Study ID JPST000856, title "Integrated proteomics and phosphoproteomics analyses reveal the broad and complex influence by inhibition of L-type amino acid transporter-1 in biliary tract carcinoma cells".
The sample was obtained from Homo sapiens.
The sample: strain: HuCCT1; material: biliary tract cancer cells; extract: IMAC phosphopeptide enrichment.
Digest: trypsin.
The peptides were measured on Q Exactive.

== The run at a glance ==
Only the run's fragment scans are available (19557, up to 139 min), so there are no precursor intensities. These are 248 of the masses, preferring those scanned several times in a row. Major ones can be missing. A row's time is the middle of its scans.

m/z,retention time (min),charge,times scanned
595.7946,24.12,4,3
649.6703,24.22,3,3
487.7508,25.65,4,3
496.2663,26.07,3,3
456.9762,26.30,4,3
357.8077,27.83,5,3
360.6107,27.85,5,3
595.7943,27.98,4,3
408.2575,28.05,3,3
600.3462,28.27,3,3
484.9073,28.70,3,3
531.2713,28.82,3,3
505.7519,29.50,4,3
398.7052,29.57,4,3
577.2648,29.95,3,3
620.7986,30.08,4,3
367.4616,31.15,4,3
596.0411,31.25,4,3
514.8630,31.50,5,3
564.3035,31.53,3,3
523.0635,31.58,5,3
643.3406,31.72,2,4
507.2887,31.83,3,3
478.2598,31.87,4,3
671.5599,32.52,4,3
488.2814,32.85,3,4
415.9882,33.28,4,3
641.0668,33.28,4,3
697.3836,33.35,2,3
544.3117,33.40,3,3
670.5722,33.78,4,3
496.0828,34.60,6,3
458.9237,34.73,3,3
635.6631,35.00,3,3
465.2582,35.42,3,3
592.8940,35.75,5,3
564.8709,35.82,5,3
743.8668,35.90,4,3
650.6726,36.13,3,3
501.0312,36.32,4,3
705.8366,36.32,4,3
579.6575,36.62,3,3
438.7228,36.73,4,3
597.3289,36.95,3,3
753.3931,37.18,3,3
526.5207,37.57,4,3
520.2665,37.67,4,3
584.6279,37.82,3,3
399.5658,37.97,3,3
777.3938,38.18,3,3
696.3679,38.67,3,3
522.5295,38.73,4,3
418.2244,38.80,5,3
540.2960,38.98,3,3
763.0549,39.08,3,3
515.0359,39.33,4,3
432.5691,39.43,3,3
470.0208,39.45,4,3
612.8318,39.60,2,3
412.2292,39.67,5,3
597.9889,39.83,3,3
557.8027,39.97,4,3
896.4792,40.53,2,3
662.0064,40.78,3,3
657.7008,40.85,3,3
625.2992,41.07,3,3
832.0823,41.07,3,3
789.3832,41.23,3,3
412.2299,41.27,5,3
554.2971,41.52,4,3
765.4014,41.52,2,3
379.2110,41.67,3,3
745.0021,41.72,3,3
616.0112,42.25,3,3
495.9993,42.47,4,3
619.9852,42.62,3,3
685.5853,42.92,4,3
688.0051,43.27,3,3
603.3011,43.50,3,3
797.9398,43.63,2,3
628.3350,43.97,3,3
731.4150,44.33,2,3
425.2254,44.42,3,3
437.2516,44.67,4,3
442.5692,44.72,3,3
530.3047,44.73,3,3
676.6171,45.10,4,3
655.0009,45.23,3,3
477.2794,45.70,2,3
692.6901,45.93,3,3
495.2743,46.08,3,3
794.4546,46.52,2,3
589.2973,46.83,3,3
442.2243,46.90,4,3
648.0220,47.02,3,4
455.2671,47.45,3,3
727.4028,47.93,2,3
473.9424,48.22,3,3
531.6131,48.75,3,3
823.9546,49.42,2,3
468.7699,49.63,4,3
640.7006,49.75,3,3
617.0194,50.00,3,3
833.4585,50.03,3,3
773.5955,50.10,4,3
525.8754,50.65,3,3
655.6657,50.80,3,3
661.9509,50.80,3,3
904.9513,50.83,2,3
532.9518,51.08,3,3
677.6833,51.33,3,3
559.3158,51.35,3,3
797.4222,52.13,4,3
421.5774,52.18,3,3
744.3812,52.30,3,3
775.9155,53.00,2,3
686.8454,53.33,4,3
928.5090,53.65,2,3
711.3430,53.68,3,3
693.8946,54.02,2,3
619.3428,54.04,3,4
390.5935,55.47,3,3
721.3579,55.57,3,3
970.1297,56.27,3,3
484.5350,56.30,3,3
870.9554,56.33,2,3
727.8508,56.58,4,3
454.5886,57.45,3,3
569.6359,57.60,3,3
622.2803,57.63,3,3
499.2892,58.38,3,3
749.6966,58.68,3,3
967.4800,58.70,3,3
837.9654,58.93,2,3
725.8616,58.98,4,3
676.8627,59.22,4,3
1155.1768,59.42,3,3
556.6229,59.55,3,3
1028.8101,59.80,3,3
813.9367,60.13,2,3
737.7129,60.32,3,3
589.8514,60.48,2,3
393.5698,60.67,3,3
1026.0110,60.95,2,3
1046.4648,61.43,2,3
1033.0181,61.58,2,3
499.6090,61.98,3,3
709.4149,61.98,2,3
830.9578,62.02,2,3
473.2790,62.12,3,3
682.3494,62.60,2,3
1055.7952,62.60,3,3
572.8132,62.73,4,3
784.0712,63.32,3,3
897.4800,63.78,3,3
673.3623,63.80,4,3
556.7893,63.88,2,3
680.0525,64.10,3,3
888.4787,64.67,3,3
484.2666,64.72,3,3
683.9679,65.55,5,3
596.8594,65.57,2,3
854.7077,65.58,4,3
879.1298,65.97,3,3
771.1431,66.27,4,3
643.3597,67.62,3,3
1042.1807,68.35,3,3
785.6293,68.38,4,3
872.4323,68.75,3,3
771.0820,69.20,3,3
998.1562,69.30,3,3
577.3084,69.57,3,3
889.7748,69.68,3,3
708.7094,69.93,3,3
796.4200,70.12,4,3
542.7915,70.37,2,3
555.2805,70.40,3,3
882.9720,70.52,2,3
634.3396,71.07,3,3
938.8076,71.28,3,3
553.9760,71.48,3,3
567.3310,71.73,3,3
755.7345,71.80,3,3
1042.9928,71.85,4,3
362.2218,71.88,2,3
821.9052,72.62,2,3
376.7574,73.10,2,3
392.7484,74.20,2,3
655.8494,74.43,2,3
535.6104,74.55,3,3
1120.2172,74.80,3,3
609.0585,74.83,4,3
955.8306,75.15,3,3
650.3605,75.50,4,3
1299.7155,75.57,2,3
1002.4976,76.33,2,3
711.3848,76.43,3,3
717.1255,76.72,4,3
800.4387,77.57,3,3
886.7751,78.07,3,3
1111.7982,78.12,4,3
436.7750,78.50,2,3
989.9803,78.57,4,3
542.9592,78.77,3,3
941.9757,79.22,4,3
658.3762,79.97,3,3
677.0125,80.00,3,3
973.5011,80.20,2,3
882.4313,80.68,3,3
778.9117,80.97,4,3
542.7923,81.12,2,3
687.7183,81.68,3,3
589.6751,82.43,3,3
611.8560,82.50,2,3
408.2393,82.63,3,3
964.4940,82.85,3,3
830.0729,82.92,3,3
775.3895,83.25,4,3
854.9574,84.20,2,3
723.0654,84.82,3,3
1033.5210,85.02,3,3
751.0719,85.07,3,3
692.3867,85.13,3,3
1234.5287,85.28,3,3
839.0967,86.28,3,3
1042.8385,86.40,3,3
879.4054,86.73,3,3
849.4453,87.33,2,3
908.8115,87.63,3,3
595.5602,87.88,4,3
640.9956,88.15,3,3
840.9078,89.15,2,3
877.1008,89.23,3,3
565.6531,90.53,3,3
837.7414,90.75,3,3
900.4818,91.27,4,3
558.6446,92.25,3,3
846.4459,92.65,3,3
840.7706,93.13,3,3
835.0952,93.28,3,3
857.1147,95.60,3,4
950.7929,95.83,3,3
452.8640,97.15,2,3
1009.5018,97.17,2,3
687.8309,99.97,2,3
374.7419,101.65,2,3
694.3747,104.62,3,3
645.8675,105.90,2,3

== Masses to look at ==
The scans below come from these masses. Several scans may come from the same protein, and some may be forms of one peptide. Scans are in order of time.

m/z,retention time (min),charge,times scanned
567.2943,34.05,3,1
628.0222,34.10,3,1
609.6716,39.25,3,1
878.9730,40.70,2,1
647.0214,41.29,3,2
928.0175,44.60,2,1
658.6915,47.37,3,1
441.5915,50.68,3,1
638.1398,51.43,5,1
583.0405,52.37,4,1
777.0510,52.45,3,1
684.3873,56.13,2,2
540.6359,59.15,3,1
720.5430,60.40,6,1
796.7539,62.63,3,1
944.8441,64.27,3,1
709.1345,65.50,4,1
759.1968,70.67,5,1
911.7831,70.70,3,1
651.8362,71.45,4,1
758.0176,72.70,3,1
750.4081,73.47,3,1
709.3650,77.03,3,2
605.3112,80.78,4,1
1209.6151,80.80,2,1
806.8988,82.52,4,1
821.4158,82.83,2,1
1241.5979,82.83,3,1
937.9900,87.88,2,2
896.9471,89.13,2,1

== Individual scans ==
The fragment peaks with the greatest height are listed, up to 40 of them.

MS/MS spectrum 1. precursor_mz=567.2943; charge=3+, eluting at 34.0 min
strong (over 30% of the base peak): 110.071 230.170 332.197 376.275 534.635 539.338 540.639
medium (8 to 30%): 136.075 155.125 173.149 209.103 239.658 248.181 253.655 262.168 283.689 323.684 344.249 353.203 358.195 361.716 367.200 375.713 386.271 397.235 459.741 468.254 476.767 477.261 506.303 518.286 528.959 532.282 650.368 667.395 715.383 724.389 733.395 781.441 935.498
Sequence: [TMT6plex]-RHAS[Phospho]SANQYK[TMT6plex]
Posterior probability: 90%
Not ruled out: [TMT6plex]-RHASS[Phospho]ANQYK[TMT6plex] 5%
Interpreted peaks for the leading candidate: y1 376.275, whole tag 230.170, y2 539.338, imm H 110.071, prec-H3PO4^3 534.635, b4-H3PO4^2 332.197, b7-H3PO4^2 468.254, b2-NH3 506.303, b1 386.271, y3-NH3 650.368, y3 667.395, b5-H3PO4^2 375.713, b2^2 262.168, b2-NH3^2 253.655, y4 781.441, b8-H3PO4^2 532.282, b7-H3PO4 935.498, imm Y 136.075, internal-HA 209.103

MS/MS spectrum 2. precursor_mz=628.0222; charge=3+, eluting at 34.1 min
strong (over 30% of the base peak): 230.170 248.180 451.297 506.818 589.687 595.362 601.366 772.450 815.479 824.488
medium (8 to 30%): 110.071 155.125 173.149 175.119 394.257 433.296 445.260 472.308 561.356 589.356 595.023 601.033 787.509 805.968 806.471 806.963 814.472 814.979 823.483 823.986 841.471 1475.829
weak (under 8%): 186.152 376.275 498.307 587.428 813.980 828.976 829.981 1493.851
Sequence: [TMT6plex]-K[TMT6plex]AERS[Phospho]PNQGK[TMT6plex]
Posterior probability: 99%
Interpreted peaks: whole tag 230.170, prec-H3PO4^3 595.362, y5 772.450, b5-H3PO4^2 506.818, y2 433.296, b4^2 472.308, y6-H3PO4 841.471, b3^2 394.257, y3 561.356, b3 787.509, b1 587.428, y1 376.275

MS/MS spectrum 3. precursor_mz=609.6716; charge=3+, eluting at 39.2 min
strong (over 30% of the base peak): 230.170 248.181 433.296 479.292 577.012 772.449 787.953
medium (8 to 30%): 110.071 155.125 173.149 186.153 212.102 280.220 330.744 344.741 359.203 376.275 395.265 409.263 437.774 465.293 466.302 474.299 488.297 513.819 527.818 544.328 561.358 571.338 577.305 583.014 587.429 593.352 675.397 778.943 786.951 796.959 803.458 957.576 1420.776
Sequence: [TMT6plex]-K[TMT6plex]TEGT[Phospho]PNQGK[TMT6plex]
Posterior probability: 99%
Interpreted peaks: b5-H3PO4^2 479.292, whole tag 230.170, y2 433.296, y5 772.449, prec-H3PO4^3 577.012, b3^2 409.263, y4 675.397, y3 561.358, y1 376.275, b4^2 437.774, b6-H3PO4^2 527.818, b5-H3PO4 957.576, y3-NH3 544.328, b1 587.429, internal-PN 212.102, b2^2 344.741

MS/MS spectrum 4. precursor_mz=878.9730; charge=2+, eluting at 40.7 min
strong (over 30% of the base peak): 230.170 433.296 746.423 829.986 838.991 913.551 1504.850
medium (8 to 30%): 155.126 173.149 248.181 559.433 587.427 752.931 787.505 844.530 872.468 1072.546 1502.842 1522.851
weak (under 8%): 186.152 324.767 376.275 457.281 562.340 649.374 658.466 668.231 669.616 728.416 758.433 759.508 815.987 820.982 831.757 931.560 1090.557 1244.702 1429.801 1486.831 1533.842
Sequence: [TMT6plex]-K[TMT6plex]AEGS[Phospho]PSEGK[TMT6plex]
Posterior probability: 99%
Interpreted peaks: prec-H3PO4^2 829.986, whole tag 230.170, b5-H3PO4 913.551, y5 746.423, y2 433.296, b1 587.427, b3 787.505, y9-H3PO4 1072.546, y7-H3PO4 872.468, a1 559.433, b4 844.530, b2 658.466, y1 376.275, a3 759.508, y4 649.374, y3 562.340, y5-H2O 728.416, b6-H2O 1090.557, b5-H3PO4^2 457.281

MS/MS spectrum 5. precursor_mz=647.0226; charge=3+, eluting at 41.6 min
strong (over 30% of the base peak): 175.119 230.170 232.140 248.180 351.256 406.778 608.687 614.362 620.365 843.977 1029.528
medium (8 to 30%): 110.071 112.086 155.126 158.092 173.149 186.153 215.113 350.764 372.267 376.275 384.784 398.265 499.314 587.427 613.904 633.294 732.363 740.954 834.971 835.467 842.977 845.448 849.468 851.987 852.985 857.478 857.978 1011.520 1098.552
Sequence: [TMT6plex]-K[TMT6plex]RSPSIVAS[Phospho]NQ[Deamidated]GR
Posterior probability: 75%
Not ruled out: [TMT6plex]-K[TMT6plex]RS[Phospho]PSIVASNQGR selected as M+1 10%
Interpreted peaks for the leading candidate: whole tag 230.170, b3-H2O^2 406.778, y2 232.140, prec-H3PO4^3 614.362, y1 175.119, y1-NH3 158.092, b2^2 372.267, b7^2 613.904, y11-H3PO4 1098.552, y10-H3PO4 1011.520, b10-H3PO4^2 740.954, b5-NH3^2 499.314, y2-NH3 215.113, b1 587.427, imm R-NH3 112.086

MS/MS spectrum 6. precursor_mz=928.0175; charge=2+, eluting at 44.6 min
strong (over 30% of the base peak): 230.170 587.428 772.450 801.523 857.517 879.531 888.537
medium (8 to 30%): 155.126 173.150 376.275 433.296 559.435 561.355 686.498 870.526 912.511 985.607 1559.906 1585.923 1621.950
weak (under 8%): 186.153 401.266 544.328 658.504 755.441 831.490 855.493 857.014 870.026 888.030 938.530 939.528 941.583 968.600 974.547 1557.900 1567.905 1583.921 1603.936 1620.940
Sequence: [TMT6plex]-K[TMT6plex]VDTT[Phospho]PNQGK[TMT6plex]
Posterior probability: 98%
Interpreted peaks: whole tag 230.170, y5 772.450, b3 801.523, b1 587.428, b5-H3PO4 985.607, y2 433.296, y1 376.275, a1 559.435, b2 686.498, y3 561.355, a2 658.504, y6-H3PO4 855.493, y3-NH3 544.328

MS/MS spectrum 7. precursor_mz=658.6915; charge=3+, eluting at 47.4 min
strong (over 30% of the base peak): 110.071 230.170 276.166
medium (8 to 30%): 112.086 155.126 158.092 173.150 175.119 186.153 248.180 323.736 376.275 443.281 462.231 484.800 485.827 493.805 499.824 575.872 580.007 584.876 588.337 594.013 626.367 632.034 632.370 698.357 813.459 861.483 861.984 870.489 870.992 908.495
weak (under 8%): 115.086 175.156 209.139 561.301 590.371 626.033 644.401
Sequence: [TMT6plex]-PSQK[TMT6plex]S[Phospho]PLHVGETR
Posterior probability: 90%
Not ruled out: [TMT6plex]-PS[Phospho]QK[TMT6plex]SPLHVGETR 10%
Interpreted peaks for the leading candidate: whole tag 230.170, imm H 110.071, y2 276.166, y1 175.119, b5-H3PO4^2 484.800, y8 908.495, prec-H3PO4^3 isotope 626.367, y6 698.357, imm R-NH3 112.086, y1-NH3 158.092, y4 462.231, prec-H3PO4^3 626.033, y5 561.301

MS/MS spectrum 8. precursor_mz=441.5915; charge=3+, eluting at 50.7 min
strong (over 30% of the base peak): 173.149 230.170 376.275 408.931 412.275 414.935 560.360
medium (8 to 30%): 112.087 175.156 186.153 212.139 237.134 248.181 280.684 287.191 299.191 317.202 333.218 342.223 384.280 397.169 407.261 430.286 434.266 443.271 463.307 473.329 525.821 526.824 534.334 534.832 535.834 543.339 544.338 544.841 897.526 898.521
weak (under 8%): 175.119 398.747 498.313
Sequence: [TMT6plex]-S[Phospho]LPRPSK[TMT6plex]
Posterior probability: 50%
Not ruled out: [TMT6plex]-S[Phospho]IPRPSK[TMT6plex] 50%
Interpreted peaks for the leading candidate: whole tag 230.170, y3 560.360, b2-H3PO4 412.275, prec-H3PO4^3 408.931, y1 376.275, y2 463.307, y3-NH3 543.339, y5^2 407.261, imm R-NH3 112.087, b4-H3PO4^2 333.218, b1 397.169, y3^2 280.684, y5-NH3^2 398.747

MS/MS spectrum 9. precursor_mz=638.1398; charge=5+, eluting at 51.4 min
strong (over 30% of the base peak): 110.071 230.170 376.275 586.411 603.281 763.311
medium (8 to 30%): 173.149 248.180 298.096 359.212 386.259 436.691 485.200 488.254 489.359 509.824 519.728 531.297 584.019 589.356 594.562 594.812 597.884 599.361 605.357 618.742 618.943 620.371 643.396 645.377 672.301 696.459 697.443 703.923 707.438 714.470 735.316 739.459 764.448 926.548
Sequence: [TMT6plex]-EEDC[Carbamidomethyl]HS[Phospho]PTSK[TMT6plex]PPK[TMT6plex]PDQPLK[TMT6plex]
Posterior probability: 98%
Interpreted peaks: whole tag 230.170, imm H 110.071, b3 603.281, y1 376.275, b4 763.311, y3 586.411, y9^2 739.459, y4-NH3 697.443, b6-H3PO4^2 485.200, a4 735.316, y4 714.470, y6 926.548, y13^3 707.438, internal-PPK[TMT6plex]PD 764.448, internal-C[Carbamidomethyl]H 298.096, b2 488.254, y2 489.359, internal-PTSK[TMT6plex] 643.396, b1 359.212, y4-H2O 696.459

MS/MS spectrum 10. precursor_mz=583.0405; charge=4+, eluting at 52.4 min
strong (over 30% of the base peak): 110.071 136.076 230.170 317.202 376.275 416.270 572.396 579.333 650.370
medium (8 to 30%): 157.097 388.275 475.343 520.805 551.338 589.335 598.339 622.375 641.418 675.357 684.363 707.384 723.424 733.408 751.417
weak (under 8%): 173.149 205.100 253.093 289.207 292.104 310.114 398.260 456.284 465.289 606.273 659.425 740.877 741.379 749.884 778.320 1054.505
Sequence: [TMT6plex]-SVYATMGDHENRS[Phospho]PVK[TMT6plex]
Posterior probability: 99%
Interpreted peaks: b3 579.333, b2 416.270, b4 650.370, imm Y 136.076, whole tag 230.170, y1 376.275, y3 572.396, b1 317.202, imm H 110.071, a2 388.275, b5 751.417, y8-H3PO4^2 589.335, a3 551.338, b5-H2O 733.408, y10-H3PO4^2 675.357, y7-H3PO4^2 520.805, a4 622.375, y2 475.343, y4-H3PO4 641.418, a5 723.424, y6-H3PO4^2 456.284, y11-H3PO4^2 isotope 741.379, b8 1054.505, a1 289.207, b2-H2O 398.260, y11-H3PO4^2 740.877, internal-GDH 310.114, internal-DH 253.093

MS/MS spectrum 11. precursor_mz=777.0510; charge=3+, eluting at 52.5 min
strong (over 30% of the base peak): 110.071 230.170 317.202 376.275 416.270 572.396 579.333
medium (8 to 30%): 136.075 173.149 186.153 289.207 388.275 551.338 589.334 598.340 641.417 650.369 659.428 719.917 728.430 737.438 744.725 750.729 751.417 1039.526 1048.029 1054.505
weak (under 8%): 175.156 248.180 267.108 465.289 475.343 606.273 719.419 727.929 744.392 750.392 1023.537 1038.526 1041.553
Same neutral mass as scan 10, in a different charge state and at about the same time. Recurring here: that scan's b2, b3, b4, b5, b8, y1, y2 and y3.
Sequence: [TMT6plex]-SVYATMGDHENRS[Phospho]PVK[TMT6plex]
Posterior probability: 99%
Interpreted peaks: whole tag 230.170, y3 572.396, b1 317.202, y1 376.275, b2 416.270, imm H 110.071, b3 579.333, b8 1054.505, b4 650.369, a2 388.275, y8-H3PO4^2 589.334, b5 751.417, a1 289.207, y4-H3PO4 641.417, imm Y 136.075, a3 551.338, prec-H3PO4^3 744.392, internal-HE 267.108, y2 475.343

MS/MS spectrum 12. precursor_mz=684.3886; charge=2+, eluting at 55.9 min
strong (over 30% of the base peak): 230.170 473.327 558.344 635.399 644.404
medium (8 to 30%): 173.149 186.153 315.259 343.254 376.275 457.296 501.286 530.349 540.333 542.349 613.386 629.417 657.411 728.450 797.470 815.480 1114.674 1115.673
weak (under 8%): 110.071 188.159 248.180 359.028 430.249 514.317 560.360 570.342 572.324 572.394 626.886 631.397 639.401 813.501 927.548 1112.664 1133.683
Sequence: [TMT6plex]-LNTVAS[Phospho]PK[TMT6plex]
Posterior probability: 99%
Interpreted peaks: whole tag 230.170, y2 473.327, prec-H3PO4^2 635.399, b3 558.344, b4 657.411, y4-H3PO4 613.386, b1 343.254, b6-H3PO4 797.470, y1 376.275, b2 457.296, a1 315.259, a3 530.349, b5 728.450, a4 629.417, b3-H2O 540.333, y3-H3PO4 542.349, y7-H3PO4 927.548, b4-H2O 639.401, y6-H3PO4 813.501

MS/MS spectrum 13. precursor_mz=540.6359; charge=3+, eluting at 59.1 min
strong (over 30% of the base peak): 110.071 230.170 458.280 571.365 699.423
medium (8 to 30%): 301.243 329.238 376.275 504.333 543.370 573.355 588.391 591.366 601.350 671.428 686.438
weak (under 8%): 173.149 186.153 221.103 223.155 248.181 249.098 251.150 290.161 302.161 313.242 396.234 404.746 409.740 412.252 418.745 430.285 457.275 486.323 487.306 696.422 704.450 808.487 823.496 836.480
Sequence: [TMT6plex]-VELQHIS[Phospho]QK[TMT6plex]
Posterior probability: 99%
Interpreted peaks: imm H 110.071, b4 699.423, b2 458.280, whole tag 230.170, b3 571.365, y3-H3PO4 573.355, y4-H3PO4 686.438, y1 376.275, b1 329.238, a4 671.428, y2 504.333, a3 543.370, a1 301.243, a2 430.285, internal-HI 251.150, b5^2 418.745, b5 836.480, internal-HI-CO 223.155, y2-NH3 487.306, y5-H3PO4^2 412.252, a5 808.487, y5-H3PO4 823.496, b5-H2O^2 409.740, y2-H2O 486.323

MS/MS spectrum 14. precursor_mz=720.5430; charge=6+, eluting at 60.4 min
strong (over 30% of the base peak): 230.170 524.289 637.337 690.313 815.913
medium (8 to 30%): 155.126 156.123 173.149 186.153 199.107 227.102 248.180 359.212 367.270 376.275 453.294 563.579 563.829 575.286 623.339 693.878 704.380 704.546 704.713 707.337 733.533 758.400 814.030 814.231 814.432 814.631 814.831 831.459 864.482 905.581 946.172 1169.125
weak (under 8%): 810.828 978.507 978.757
Sequence: unassigned

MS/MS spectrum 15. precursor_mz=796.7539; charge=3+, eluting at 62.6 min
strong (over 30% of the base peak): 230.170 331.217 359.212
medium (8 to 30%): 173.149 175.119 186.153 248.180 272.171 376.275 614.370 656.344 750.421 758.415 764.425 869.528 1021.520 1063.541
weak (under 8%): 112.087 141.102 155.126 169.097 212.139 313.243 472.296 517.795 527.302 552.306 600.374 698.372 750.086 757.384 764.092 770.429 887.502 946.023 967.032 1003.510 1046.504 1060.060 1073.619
Sequence: [TMT6plex]-EPAETLK[TMT6plex]PPEGWRS[Phospho]PR
Posterior probability: 90%
Interpreted peaks: whole tag 230.170, b1 359.212, a1 331.217, y2 272.171, b7^2 614.370, prec-H3PO4^3 isotope 764.425, internal-PAETLK[TMT6plex] 869.528, y1 175.119, b4 656.344, y9-H3PO4 1063.541, b5 757.384, b13-NH3^2 967.032, prec-H3PO4^3 764.092, imm R-NH3 112.087, b3 527.302

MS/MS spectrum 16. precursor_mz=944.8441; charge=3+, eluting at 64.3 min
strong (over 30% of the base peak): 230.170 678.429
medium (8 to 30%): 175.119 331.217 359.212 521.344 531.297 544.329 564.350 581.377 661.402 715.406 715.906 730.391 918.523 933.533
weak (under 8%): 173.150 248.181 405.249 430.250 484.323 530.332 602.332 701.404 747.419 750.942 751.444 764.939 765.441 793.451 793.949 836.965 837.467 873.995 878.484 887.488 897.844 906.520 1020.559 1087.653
Sequence: [TMT6plex]-EATAQK[TMT6plex]PTGSVGSTVTT[Phospho]PPPLVR
Posterior probability: 60%
Not ruled out: [TMT6plex]-EATAQK[TMT6plex]PTGSVGSTVT[Phospho]TPPPLVR 15%; [TMT6plex]-EATAQK[TMT6plex]PTGSVGST[Phospho]VTTPPPLVR 15%
Interpreted peaks for the leading candidate: y6 678.429, whole tag 230.170, b6^2 544.329, y1 175.119, b1 359.212, b5 730.391, y6-NH3 661.402, y5 581.377, a1 331.217, b10^2 isotope 715.906, y5-NH3 564.350, b3 531.297, b10^2 715.406, b2 430.250, b4 602.332, b14^2 887.488, b13^2 isotope 837.467, b12^2 isotope 793.949, b11^2 isotope 765.441, y4 484.323, b14-H2O^2 878.484, b12^2 793.451, internal-PPPL 405.249, b13^2 836.965, b6 1087.653, b11^2 764.939

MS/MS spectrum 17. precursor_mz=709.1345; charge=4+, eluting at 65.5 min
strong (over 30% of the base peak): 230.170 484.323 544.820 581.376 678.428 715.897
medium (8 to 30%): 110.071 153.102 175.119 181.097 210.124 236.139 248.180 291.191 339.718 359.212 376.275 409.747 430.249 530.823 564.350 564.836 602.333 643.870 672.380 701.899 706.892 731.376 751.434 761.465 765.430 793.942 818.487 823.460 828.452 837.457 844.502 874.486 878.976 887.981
Sequence: [TMT6plex]-EATAQ[Deamidated]K[TMT6plex]PT[Phospho]GSVGSTVTTPPPLVR
Posterior probability: 80%
Not ruled out: [TMT6plex]-EATAQK[TMT6plex]PTGSVGSTVTT[Phospho]PPPLVR selected as M+1 5%
Interpreted peaks for the leading candidate: b6^2 544.820, y6 678.428, y5 581.376, whole tag 230.170, y4 484.323, b10-H3PO4^2 706.892, b14-H3PO4^2 878.976, y1 175.119, y7-H2O 761.465, y5^2 291.191, b13-H3PO4^2 828.452, y6^2 339.718, b5 731.376, y5-NH3 564.350, b1 359.212, b4 602.333, b2 430.249

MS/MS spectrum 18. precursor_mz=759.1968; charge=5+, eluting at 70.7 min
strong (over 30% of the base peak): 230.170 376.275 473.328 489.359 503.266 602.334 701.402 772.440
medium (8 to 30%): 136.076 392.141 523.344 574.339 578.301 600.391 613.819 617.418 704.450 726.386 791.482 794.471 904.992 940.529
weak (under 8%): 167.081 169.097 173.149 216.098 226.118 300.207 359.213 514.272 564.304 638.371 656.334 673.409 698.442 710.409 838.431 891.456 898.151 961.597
Sequence: [TMT6plex]-ESGVVAVS[Phospho]PEK[TMT6plex]SES[Phospho]PQK[TMT6plex]EDGLSSQLK[TMT6plex]
Posterior probability: 65%
Not ruled out: [TMT6plex]-ESGVVAVS[Phospho]PEK[TMT6plex]S[Phospho]ESPQK[TMT6plex]EDGLSSQLK[TMT6plex] 15%; [TMT6plex]-ESGVVAVSPEK[TMT6plex]S[Phospho]ES[Phospho]PQK[TMT6plex]EDGLSSQLK[TMT6plex] 5%
Interpreted peaks for the leading candidate: y1 376.275, b4 602.334, y2 489.359, whole tag 230.170, b5 701.402, b6 772.440, b3 503.266, a4 574.339, y3-NH3 600.391, y3 617.418, b8-H3PO4 940.529, y4 704.450, y5 791.482, b1 359.213, internal-PQ 226.118, internal-SQ 216.098, a5 673.409

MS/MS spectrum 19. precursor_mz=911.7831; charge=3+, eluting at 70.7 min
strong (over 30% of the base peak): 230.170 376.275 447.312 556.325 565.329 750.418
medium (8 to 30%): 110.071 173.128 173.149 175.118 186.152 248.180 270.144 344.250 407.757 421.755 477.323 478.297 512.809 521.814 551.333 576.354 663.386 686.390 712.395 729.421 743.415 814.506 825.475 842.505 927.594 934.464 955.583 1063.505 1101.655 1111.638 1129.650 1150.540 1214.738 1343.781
Sequence: [TMT6plex]-RASQGLLSSIENSES[Phospho]DSSEAK[TMT6plex]
Posterior probability: 90%
Interpreted peaks: whole tag 230.170, y1 376.275, y2 447.312, b9^2 565.329, y5 750.418, b9-H2O^2 556.325, y4 663.386, b6^2 421.755, b7^2 478.297, b8^2 521.814, y7-H3PO4 934.464, b11^2 686.390, b6 842.505, a6 814.506, y9-H3PO4 1150.540, y3 576.354, b8-H2O^2 512.809, b9 1129.650, b6-NH3 825.475, b7 955.583, b12^2 743.415, b5-NH3 712.395, b5 729.421, a7 927.594, y8-H3PO4 1063.505, a9 1101.655, b9-H2O 1111.638

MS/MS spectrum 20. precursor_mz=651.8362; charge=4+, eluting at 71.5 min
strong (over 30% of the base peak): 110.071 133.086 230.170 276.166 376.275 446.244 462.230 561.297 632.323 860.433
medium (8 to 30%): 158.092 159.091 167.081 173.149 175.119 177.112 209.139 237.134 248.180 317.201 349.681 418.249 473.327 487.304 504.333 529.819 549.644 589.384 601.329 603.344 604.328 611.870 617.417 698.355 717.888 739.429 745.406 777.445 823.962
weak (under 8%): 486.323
Relative to scan 7, this peptide measures about 630.26 Da heavier. The peaks in common include scan 7's y1, y2, y4, y5 and y6.
Sequence: [TMT6plex]-SEWLDPSQK[TMT6plex]S[Phospho]PLHVGETR
Posterior probability: 70%
Not ruled out: [TMT6plex]-SEWLDPS[Phospho]QK[TMT6plex]SPLHVGETR 25%
Interpreted peaks for the leading candidate: whole tag 230.170, b5 860.433, imm H 110.071, b2 446.244, b3 632.323, y5 561.297, y2 276.166, y4 462.230, y1 175.119, y6 698.355, imm W 159.091, b4 745.406, y13-H3PO4^2 823.962, a3 604.328, a2 418.249, internal-HV-CO 209.139, b1 317.201, y6^2 349.681, internal-HV 237.134, y1-NH3 158.092, internal-QK[TMT6plex] 486.323

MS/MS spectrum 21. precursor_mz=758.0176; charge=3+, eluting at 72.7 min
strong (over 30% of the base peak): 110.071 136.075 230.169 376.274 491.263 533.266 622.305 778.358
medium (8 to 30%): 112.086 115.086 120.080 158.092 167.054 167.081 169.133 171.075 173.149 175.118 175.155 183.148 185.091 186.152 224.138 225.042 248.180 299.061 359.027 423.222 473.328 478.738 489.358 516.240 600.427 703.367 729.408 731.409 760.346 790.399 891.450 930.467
Sequence: [TMT6plex]-SSSMS[Phospho]SLTGAYTSGIPSSSR
Posterior probability: 35%
Not ruled out: [TMT6plex]-SSSMSS[Phospho]LTGAYTSGIPSSSR 30%; [TMT6plex]-SSSMSSLTGAY[Phospho]TSGIPSSSR 10%; [TMT6plex]-SSSMSSLT[Phospho]GAYTSGIPSSSR 10%
Interpreted peaks for the leading candidate: whole tag 230.169, y5 533.266, imm Y 136.075, b4 622.305, b3 491.263, b6-H3PO4 778.358, y1 175.118, y9 891.450, y5-NH3 516.240, y8 790.399, y7 703.367, y1-NH3 158.092, imm R-NH3 112.086

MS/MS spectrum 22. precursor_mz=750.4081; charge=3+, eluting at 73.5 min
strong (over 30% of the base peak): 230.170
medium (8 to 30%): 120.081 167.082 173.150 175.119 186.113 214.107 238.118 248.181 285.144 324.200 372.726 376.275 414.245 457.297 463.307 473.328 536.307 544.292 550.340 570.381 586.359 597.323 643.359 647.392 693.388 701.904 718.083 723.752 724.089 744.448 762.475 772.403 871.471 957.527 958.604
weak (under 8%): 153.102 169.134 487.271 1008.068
Sequence: [TMT6plex]-GAEGVEVPRS[Phospho]PVLLC[Carbamidomethyl]K[TMT6plex]
Posterior probability: 99%
Interpreted peaks: whole tag 230.170, y1 376.275, b6 772.403, b7 871.471, y2 536.307, b4 544.292, b5 643.359, b10-H3PO4^2 597.323, y4 762.475, b3 487.271

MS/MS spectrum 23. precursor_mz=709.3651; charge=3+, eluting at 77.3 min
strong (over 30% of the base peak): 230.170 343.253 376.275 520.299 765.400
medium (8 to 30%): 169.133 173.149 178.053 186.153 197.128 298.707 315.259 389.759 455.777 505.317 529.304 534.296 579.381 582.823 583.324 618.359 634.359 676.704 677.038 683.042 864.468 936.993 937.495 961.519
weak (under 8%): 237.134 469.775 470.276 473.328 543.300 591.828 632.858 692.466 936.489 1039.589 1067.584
Sequence: [TMT6plex]-LPRLS[Phospho]C[Carbamidomethyl]EPVMEEK[TMT6plex]
Posterior probability: 99%
Interpreted peaks: whole tag 230.170, y1 376.275, b1 343.253, y4 765.400, b5-H3PO4^2 389.759, y2 505.317, y3 634.359, b3^2 298.707, y6 961.519, a1 315.259, internal-PV-CO 169.133, b7-H3PO4^2 534.296, b3-NH3 579.381, b8-H3PO4^2 isotope 583.324, b8-H3PO4^2 582.823, prec-H3PO4^3 676.704, internal-PV 197.128, y5 864.468, b6-H3PO4^2 isotope 470.276, b7-H3PO4 1067.584, b4-NH3 692.466, b6-H3PO4^2 469.775

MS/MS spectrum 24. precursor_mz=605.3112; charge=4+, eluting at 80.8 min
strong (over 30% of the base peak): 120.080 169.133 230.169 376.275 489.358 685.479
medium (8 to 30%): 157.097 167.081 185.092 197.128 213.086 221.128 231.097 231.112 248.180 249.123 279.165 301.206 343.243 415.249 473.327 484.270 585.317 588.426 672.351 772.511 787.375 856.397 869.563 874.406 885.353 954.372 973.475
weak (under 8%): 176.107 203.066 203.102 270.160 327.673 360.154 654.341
Sequence: [TMT6plex]-ANS[Phospho]TSDSVFTETPSPVLK[TMT6plex]
Posterior probability: 85%
Not ruled out: [TMT6plex]-ANST[Phospho]SDSVFTETPSPVLK[TMT6plex] 10%
Interpreted peaks for the leading candidate: y2 489.358, y1 376.275, imm F 120.080, whole tag 230.169, y4 685.479, internal-PV-CO 169.133, y3 588.426, b4-H3PO4 585.317, b7-H3PO4 874.406, b3-H3PO4 484.270, b6-H3PO4 787.375, y6 869.563, internal-FT-H2O 231.112, b2 415.249, internal-PV 197.128, internal-PS 185.092, b7-H2O 954.372, internal-TE 231.097, internal-TE-H2O 213.086, internal-PS-CO 157.097, internal-PS-H2O 167.081, y4^2 343.243, y5 772.511, b1 301.206, internal-FT 249.123, internal-FT-CO 221.128, b5-H3PO4 672.351, b6 885.353, b8-H3PO4 973.475, internal-TE-CO 203.102, internal-SD 203.066

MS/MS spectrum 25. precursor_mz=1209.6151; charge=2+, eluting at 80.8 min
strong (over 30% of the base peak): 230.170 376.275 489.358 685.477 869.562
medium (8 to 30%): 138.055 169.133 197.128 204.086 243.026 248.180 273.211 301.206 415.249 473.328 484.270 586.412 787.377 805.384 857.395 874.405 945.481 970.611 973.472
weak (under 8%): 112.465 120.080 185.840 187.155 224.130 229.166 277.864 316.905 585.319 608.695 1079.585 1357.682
The same neutral mass as scan 24, in a different charge state and at about the same time. A modification may sit on another residue here, which would move the fragments between the two sites. Shared peaks include scan 24's b1, b2, y1, y2, y4 and y6.
Sequence: [TMT6plex]-ANSTSDS[Phospho]VFTETPSPVLK[TMT6plex]
Posterior probability: 60%
Not ruled out: [TMT6plex]-ANS[Phospho]TSDSVFTETPSPVLK[TMT6plex] 20%; [TMT6plex]-ANSTSDSVFT[Phospho]ETPSPVLK[TMT6plex] 10%
Interpreted peaks for the leading candidate: whole tag 230.170, y1 376.275, y2 489.358, y4 685.477, y6 869.562, b1 301.206, b6-H2O 787.377, a1 273.211, b3-H2O 484.270, b2 415.249, b6 805.384, b7-H3PO4 874.405, b8-H3PO4 973.472, y7 970.611, internal-PV-CO 169.133, internal-PV 197.128, imm F 120.080, b4-H2O 585.319

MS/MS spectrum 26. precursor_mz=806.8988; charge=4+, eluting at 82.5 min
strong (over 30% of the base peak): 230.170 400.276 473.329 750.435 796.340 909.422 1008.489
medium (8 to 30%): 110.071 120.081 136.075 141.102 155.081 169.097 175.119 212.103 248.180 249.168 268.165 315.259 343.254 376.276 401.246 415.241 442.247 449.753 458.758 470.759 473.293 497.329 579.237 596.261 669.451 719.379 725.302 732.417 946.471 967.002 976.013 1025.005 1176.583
Sequence: [TMT6plex]-IGPPSS[Phospho]PSATDK[TMT6plex]EENPAVLAENC[Carbamidomethyl]FR
Posterior probability: 60%
Not ruled out: [TMT6plex]-IGPPS[Phospho]SPSATDK[TMT6plex]EENPAVLAENC[Carbamidomethyl]FR 15%; [TMT6plex]-IGPPSSPS[Phospho]ATDK[TMT6plex]EENPAVLAENC[Carbamidomethyl]FR 5%
Interpreted peaks for the leading candidate: whole tag 230.170, b2 400.276, y6 796.340, y7 909.422, b6-H3PO4 750.435, y8 1008.489, internal-DK[TMT6plex] 473.293, y4 596.261, internal-PA 169.097, b1 343.254, y5 725.302, b3 497.329, imm F 120.081, y1 175.119, a1 315.259, internal-PA-CO 141.102, internal-GP 155.081, y4-NH3 579.237, internal-PAV 268.165, b15-H3PO4^2 976.013, y10 1176.583, internal-NP 212.103, b15^2 1025.005

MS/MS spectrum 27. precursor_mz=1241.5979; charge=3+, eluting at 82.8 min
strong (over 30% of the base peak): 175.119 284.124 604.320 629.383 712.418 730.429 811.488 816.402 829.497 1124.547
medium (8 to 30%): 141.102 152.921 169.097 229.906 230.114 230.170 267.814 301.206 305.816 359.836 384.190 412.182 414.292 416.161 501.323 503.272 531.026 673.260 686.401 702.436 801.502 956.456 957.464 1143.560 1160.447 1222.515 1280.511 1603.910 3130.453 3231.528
Sequence: [TMT6plex]-ALSQTVPSSGTNGVSLPADC[Carbamidomethyl]TGAVPAAS[Phospho]PDTAAWR selected as M+1
Posterior probability: 55%
Not ruled out: [TMT6plex]-ALSQTVPSSGTN[Deamidated]GVSLPADC[Carbamidomethyl]TGAVPAAS[Phospho]PDTAAWR 35%
Interpreted peaks for the leading candidate: b5 730.429, b6 829.497, y11-H3PO4 1124.547, y5 604.320, b5-H2O 712.418, y7 816.402, b4 629.383, b6-H2O 811.488, internal-PAD 284.124, y1 175.119, whole tag 230.170, b2 414.292, b3 501.323, b1 301.206, a6 801.502, internal-PA-CO 141.102, y4 503.272, internal-PA 169.097, a5 702.436, y9-H3PO4 isotope 957.464, y11 1222.515, internal-QT 230.114, y9-H3PO4 956.456

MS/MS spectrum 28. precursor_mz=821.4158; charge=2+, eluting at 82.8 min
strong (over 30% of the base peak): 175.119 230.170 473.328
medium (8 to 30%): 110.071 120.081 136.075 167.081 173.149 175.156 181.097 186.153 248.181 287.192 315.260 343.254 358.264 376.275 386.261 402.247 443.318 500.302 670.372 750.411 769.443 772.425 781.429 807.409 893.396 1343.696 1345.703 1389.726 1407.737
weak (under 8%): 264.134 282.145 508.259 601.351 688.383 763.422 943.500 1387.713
Sequence: [TMT6plex]-GVNTS[Phospho]VMLENLR
Posterior probability: 99%
Interpreted peaks: whole tag 230.170, y1 175.119, b1 287.192, a2 358.264, prec-H3PO4^2 772.425, y3 402.247, b2 386.261, b3 500.302, b5-H3PO4 670.372, b6-H3PO4 769.443, b4 601.351, y8-H3PO4 943.500

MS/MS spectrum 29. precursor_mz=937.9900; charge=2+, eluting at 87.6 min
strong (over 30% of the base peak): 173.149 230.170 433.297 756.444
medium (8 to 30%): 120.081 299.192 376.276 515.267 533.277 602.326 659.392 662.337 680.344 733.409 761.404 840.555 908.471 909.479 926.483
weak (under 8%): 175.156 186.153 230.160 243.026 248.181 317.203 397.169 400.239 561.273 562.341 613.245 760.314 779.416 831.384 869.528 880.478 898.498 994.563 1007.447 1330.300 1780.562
Sequence: [TMT6plex]-S[Phospho]TDFVFIPPEGK[TMT6plex]
Posterior probability: 80%
Not ruled out: [TMT6plex]-ST[Phospho]DFVFIPPEGK[TMT6plex] 15%
Interpreted peaks for the leading candidate: y5 756.444, whole tag 230.170, y2 433.297, y4 659.392, b3-H3PO4 515.267, b5-H3PO4 761.404, b4-H3PO4 662.337, y1 376.276, b6-H3PO4 isotope 909.479, imm F 120.081, b6-H3PO4 908.471, b3 613.245, y6 869.528, y3 562.341, b1 397.169, b2-H3PO4 400.239, b4 760.314

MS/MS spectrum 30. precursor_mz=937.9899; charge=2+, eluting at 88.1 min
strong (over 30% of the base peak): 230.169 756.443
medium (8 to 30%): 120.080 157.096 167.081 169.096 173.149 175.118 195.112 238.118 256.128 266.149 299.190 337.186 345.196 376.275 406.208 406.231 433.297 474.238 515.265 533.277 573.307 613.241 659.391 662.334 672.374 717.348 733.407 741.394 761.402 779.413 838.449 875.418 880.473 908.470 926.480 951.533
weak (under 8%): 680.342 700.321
Sequence: [TMT6plex]-S[Phospho]TDFVFIPPEGK[TMT6plex]
Posterior probability: 90%
Not ruled out: [TMT6plex]-ST[Phospho]DFVFIPPEGK[TMT6plex] 10%
Interpreted peaks for the leading candidate: y5 756.443, whole tag 230.169, y4 659.391, b3-H3PO4 515.265, y1 376.275, y2 433.297, b6-H3PO4 908.470, b4-H3PO4 662.334, b3 613.241, b5-H3PO4 761.402, imm F 120.080

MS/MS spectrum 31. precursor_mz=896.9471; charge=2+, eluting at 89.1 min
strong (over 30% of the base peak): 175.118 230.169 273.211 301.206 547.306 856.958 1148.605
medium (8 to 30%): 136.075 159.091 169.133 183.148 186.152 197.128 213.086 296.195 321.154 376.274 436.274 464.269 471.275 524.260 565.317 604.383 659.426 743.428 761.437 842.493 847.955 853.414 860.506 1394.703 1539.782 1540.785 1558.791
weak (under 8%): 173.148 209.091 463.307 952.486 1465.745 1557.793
Sequence: [TMT6plex]-AYTPVVVT[Phospho]Q[Deamidated]WYR
Posterior probability: 80%
Not ruled out: [TMT6plex]-AYTPVVVT[Phospho]QWYR selected as M+1 10%
Interpreted peaks for the leading candidate: b3-H2O 547.306, whole tag 230.169, b1 301.206, a1 273.211, y1 175.118, b2 464.269, y3 524.260, imm W 159.091, prec-H3PO4^2 847.955, internal-PV 197.128, a2 436.274, imm Y 136.075, internal-PVV 296.195, b3 565.317, internal-PV-CO 169.133, b5 761.437, b5-H2O 743.428, b6-H2O 842.493, b6 860.506, y2-NH3 321.154, y11-H3PO4 1394.703

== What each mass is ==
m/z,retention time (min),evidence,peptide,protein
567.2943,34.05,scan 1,[TMT6plex]-RHAS[Phospho]SANQYK[TMT6plex] (site uncertain),AFAP1L1
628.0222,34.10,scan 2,[TMT6plex]-K[TMT6plex]AERS[Phospho]PNQGK[TMT6plex],RRBP1
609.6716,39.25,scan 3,[TMT6plex]-K[TMT6plex]TEGT[Phospho]PNQGK[TMT6plex],RRBP1
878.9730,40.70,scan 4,[TMT6plex]-K[TMT6plex]AEGS[Phospho]PSEGK[TMT6plex],RRBP1
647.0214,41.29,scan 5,[TMT6plex]-K[TMT6plex]RSPSIVAS[Phospho]NQ[Deamidated]GR (modification uncertain),AFAP1L1
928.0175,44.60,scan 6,[TMT6plex]-K[TMT6plex]VDTT[Phospho]PNQGK[TMT6plex],RRBP1
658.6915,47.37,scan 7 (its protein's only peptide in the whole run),[TMT6plex]-PSQK[TMT6plex]S[Phospho]PLHVGETR (site uncertain),TRIM24 (rests on one peptide)
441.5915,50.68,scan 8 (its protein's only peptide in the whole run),[TMT6plex]-S[Phospho]LPRPSK[TMT6plex] (I or L uncertain),PIEZO1 (or a close relative) (rests on one peptide)
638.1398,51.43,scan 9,[TMT6plex]-EEDC[Carbamidomethyl]HS[Phospho]PTSK[TMT6plex]PPK[TMT6plex]PDQPLK[TMT6plex],EIF4B
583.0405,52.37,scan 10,[TMT6plex]-SVYATMGDHENRS[Phospho]PVK[TMT6plex],SPEN
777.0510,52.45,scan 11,[TMT6plex]-SVYATMGDHENRS[Phospho]PVK[TMT6plex],SPEN
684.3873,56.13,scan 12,[TMT6plex]-LNTVAS[Phospho]PK[TMT6plex],SPEN
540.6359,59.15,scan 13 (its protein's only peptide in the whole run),[TMT6plex]-VELQHIS[Phospho]QK[TMT6plex],DBF4 (rests on one peptide)
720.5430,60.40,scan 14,unassigned,-
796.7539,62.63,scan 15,[TMT6plex]-EPAETLK[TMT6plex]PPEGWRS[Phospho]PR,SPEN
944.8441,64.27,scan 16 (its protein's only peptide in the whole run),[TMT6plex]-EATAQK[TMT6plex]PTGSVGSTVTT[Phospho]PPPLVR (site uncertain),GATAD2A (rests on one peptide)
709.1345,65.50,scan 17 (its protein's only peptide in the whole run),[TMT6plex]-EATAQ[Deamidated]K[TMT6plex]PT[Phospho]GSVGSTVTTPPPLVR (modification uncertain),GATAD2A (rests on one peptide)
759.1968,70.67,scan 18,[TMT6plex]-ESGVVAVS[Phospho]PEK[TMT6plex]SES[Phospho]PQK[TMT6plex]EDGLSSQLK[TMT6plex] (site uncertain),SPEN
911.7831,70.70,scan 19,[TMT6plex]-RASQGLLSSIENSES[Phospho]DSSEAK[TMT6plex],RIF1
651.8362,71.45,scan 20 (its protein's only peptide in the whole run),[TMT6plex]-SEWLDPSQK[TMT6plex]S[Phospho]PLHVGETR (site uncertain),TRIM24 (rests on one peptide)
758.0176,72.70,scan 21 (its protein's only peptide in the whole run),[TMT6plex]-SSSMS[Phospho]SLTGAYTSGIPSSSR (site uncertain),POM121C (rests on one peptide)
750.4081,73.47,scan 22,[TMT6plex]-GAEGVEVPRS[Phospho]PVLLC[Carbamidomethyl]K[TMT6plex],AFAP1L1
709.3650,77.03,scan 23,[TMT6plex]-LPRLS[Phospho]C[Carbamidomethyl]EPVMEEK[TMT6plex],CDC42EP3
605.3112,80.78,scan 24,[TMT6plex]-ANS[Phospho]TSDSVFTETPSPVLK[TMT6plex] (site uncertain),CDC42EP3
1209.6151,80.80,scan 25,[TMT6plex]-ANSTSDS[Phospho]VFTETPSPVLK[TMT6plex] (site uncertain),CDC42EP3
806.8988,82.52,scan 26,[TMT6plex]-IGPPSS[Phospho]PSATDK[TMT6plex]EENPAVLAENC[Carbamidomethyl]FR (site uncertain),EFR3A
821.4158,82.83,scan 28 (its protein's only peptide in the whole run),[TMT6plex]-GVNTS[Phospho]VMLENLR,SPAG5 (rests on one peptide)
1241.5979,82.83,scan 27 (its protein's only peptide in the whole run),[TMT6plex]-ALSQTVPSSGTNGVSLPADC[Carbamidomethyl]TGAVPAAS[Phospho]PDTAAWR selected as M+1 (uncertain),RANBP3 (rests on one peptide)
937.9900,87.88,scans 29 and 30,[TMT6plex]-S[Phospho]TDFVFIPPEGK[TMT6plex] (site uncertain),RIF1
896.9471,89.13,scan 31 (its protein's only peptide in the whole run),[TMT6plex]-AYTPVVVT[Phospho]Q[Deamidated]WYR (uncertain),CDK11A (rests on one peptide)

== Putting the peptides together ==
- Scans 1, 5 and 22: 3 peptides of Actin filament-associated protein 1-like 1 (AFAP1L1, Q8TED9). These scans cover residues 320-335, 600-609 and 743-755 of its 768 residues.
- Scans 2, 3, 4 and 6: 4 peptides of Ribosome-binding protein 1 (RRBP1, Q9P2E9). These scans cover residues 231-240, 271-280, 529-538 and 569-578 of its 1410 residues.
- Scans 7 and 20: 2 peptides of Transcription intermediary factor 1-alpha (TRIM24, O15164). These scans cover residues 802-819 of its 1050 residues.
- Scans 10, 11, 12, 15 and 18: 4 peptides of Msx2-interacting protein (SPEN, Q96T58). These scans cover residues 1057-1064, 1906-1921, 1970-1985 and 2113-2138 of its 3664 residues.
- Scans 19, 29 and 30: 2 peptides of Telomere-associated protein RIF1 (RIF1, Q5UIP0). These scans cover residues 1046-1057 and 1540-1560 of its 2472 residues.
- Scans 23, 24 and 25: 2 peptides of Cdc42 effector protein 3 (CDC42EP3, Q9UKI2). These scans cover residues 87-104 and 140-152 of its 254 residues.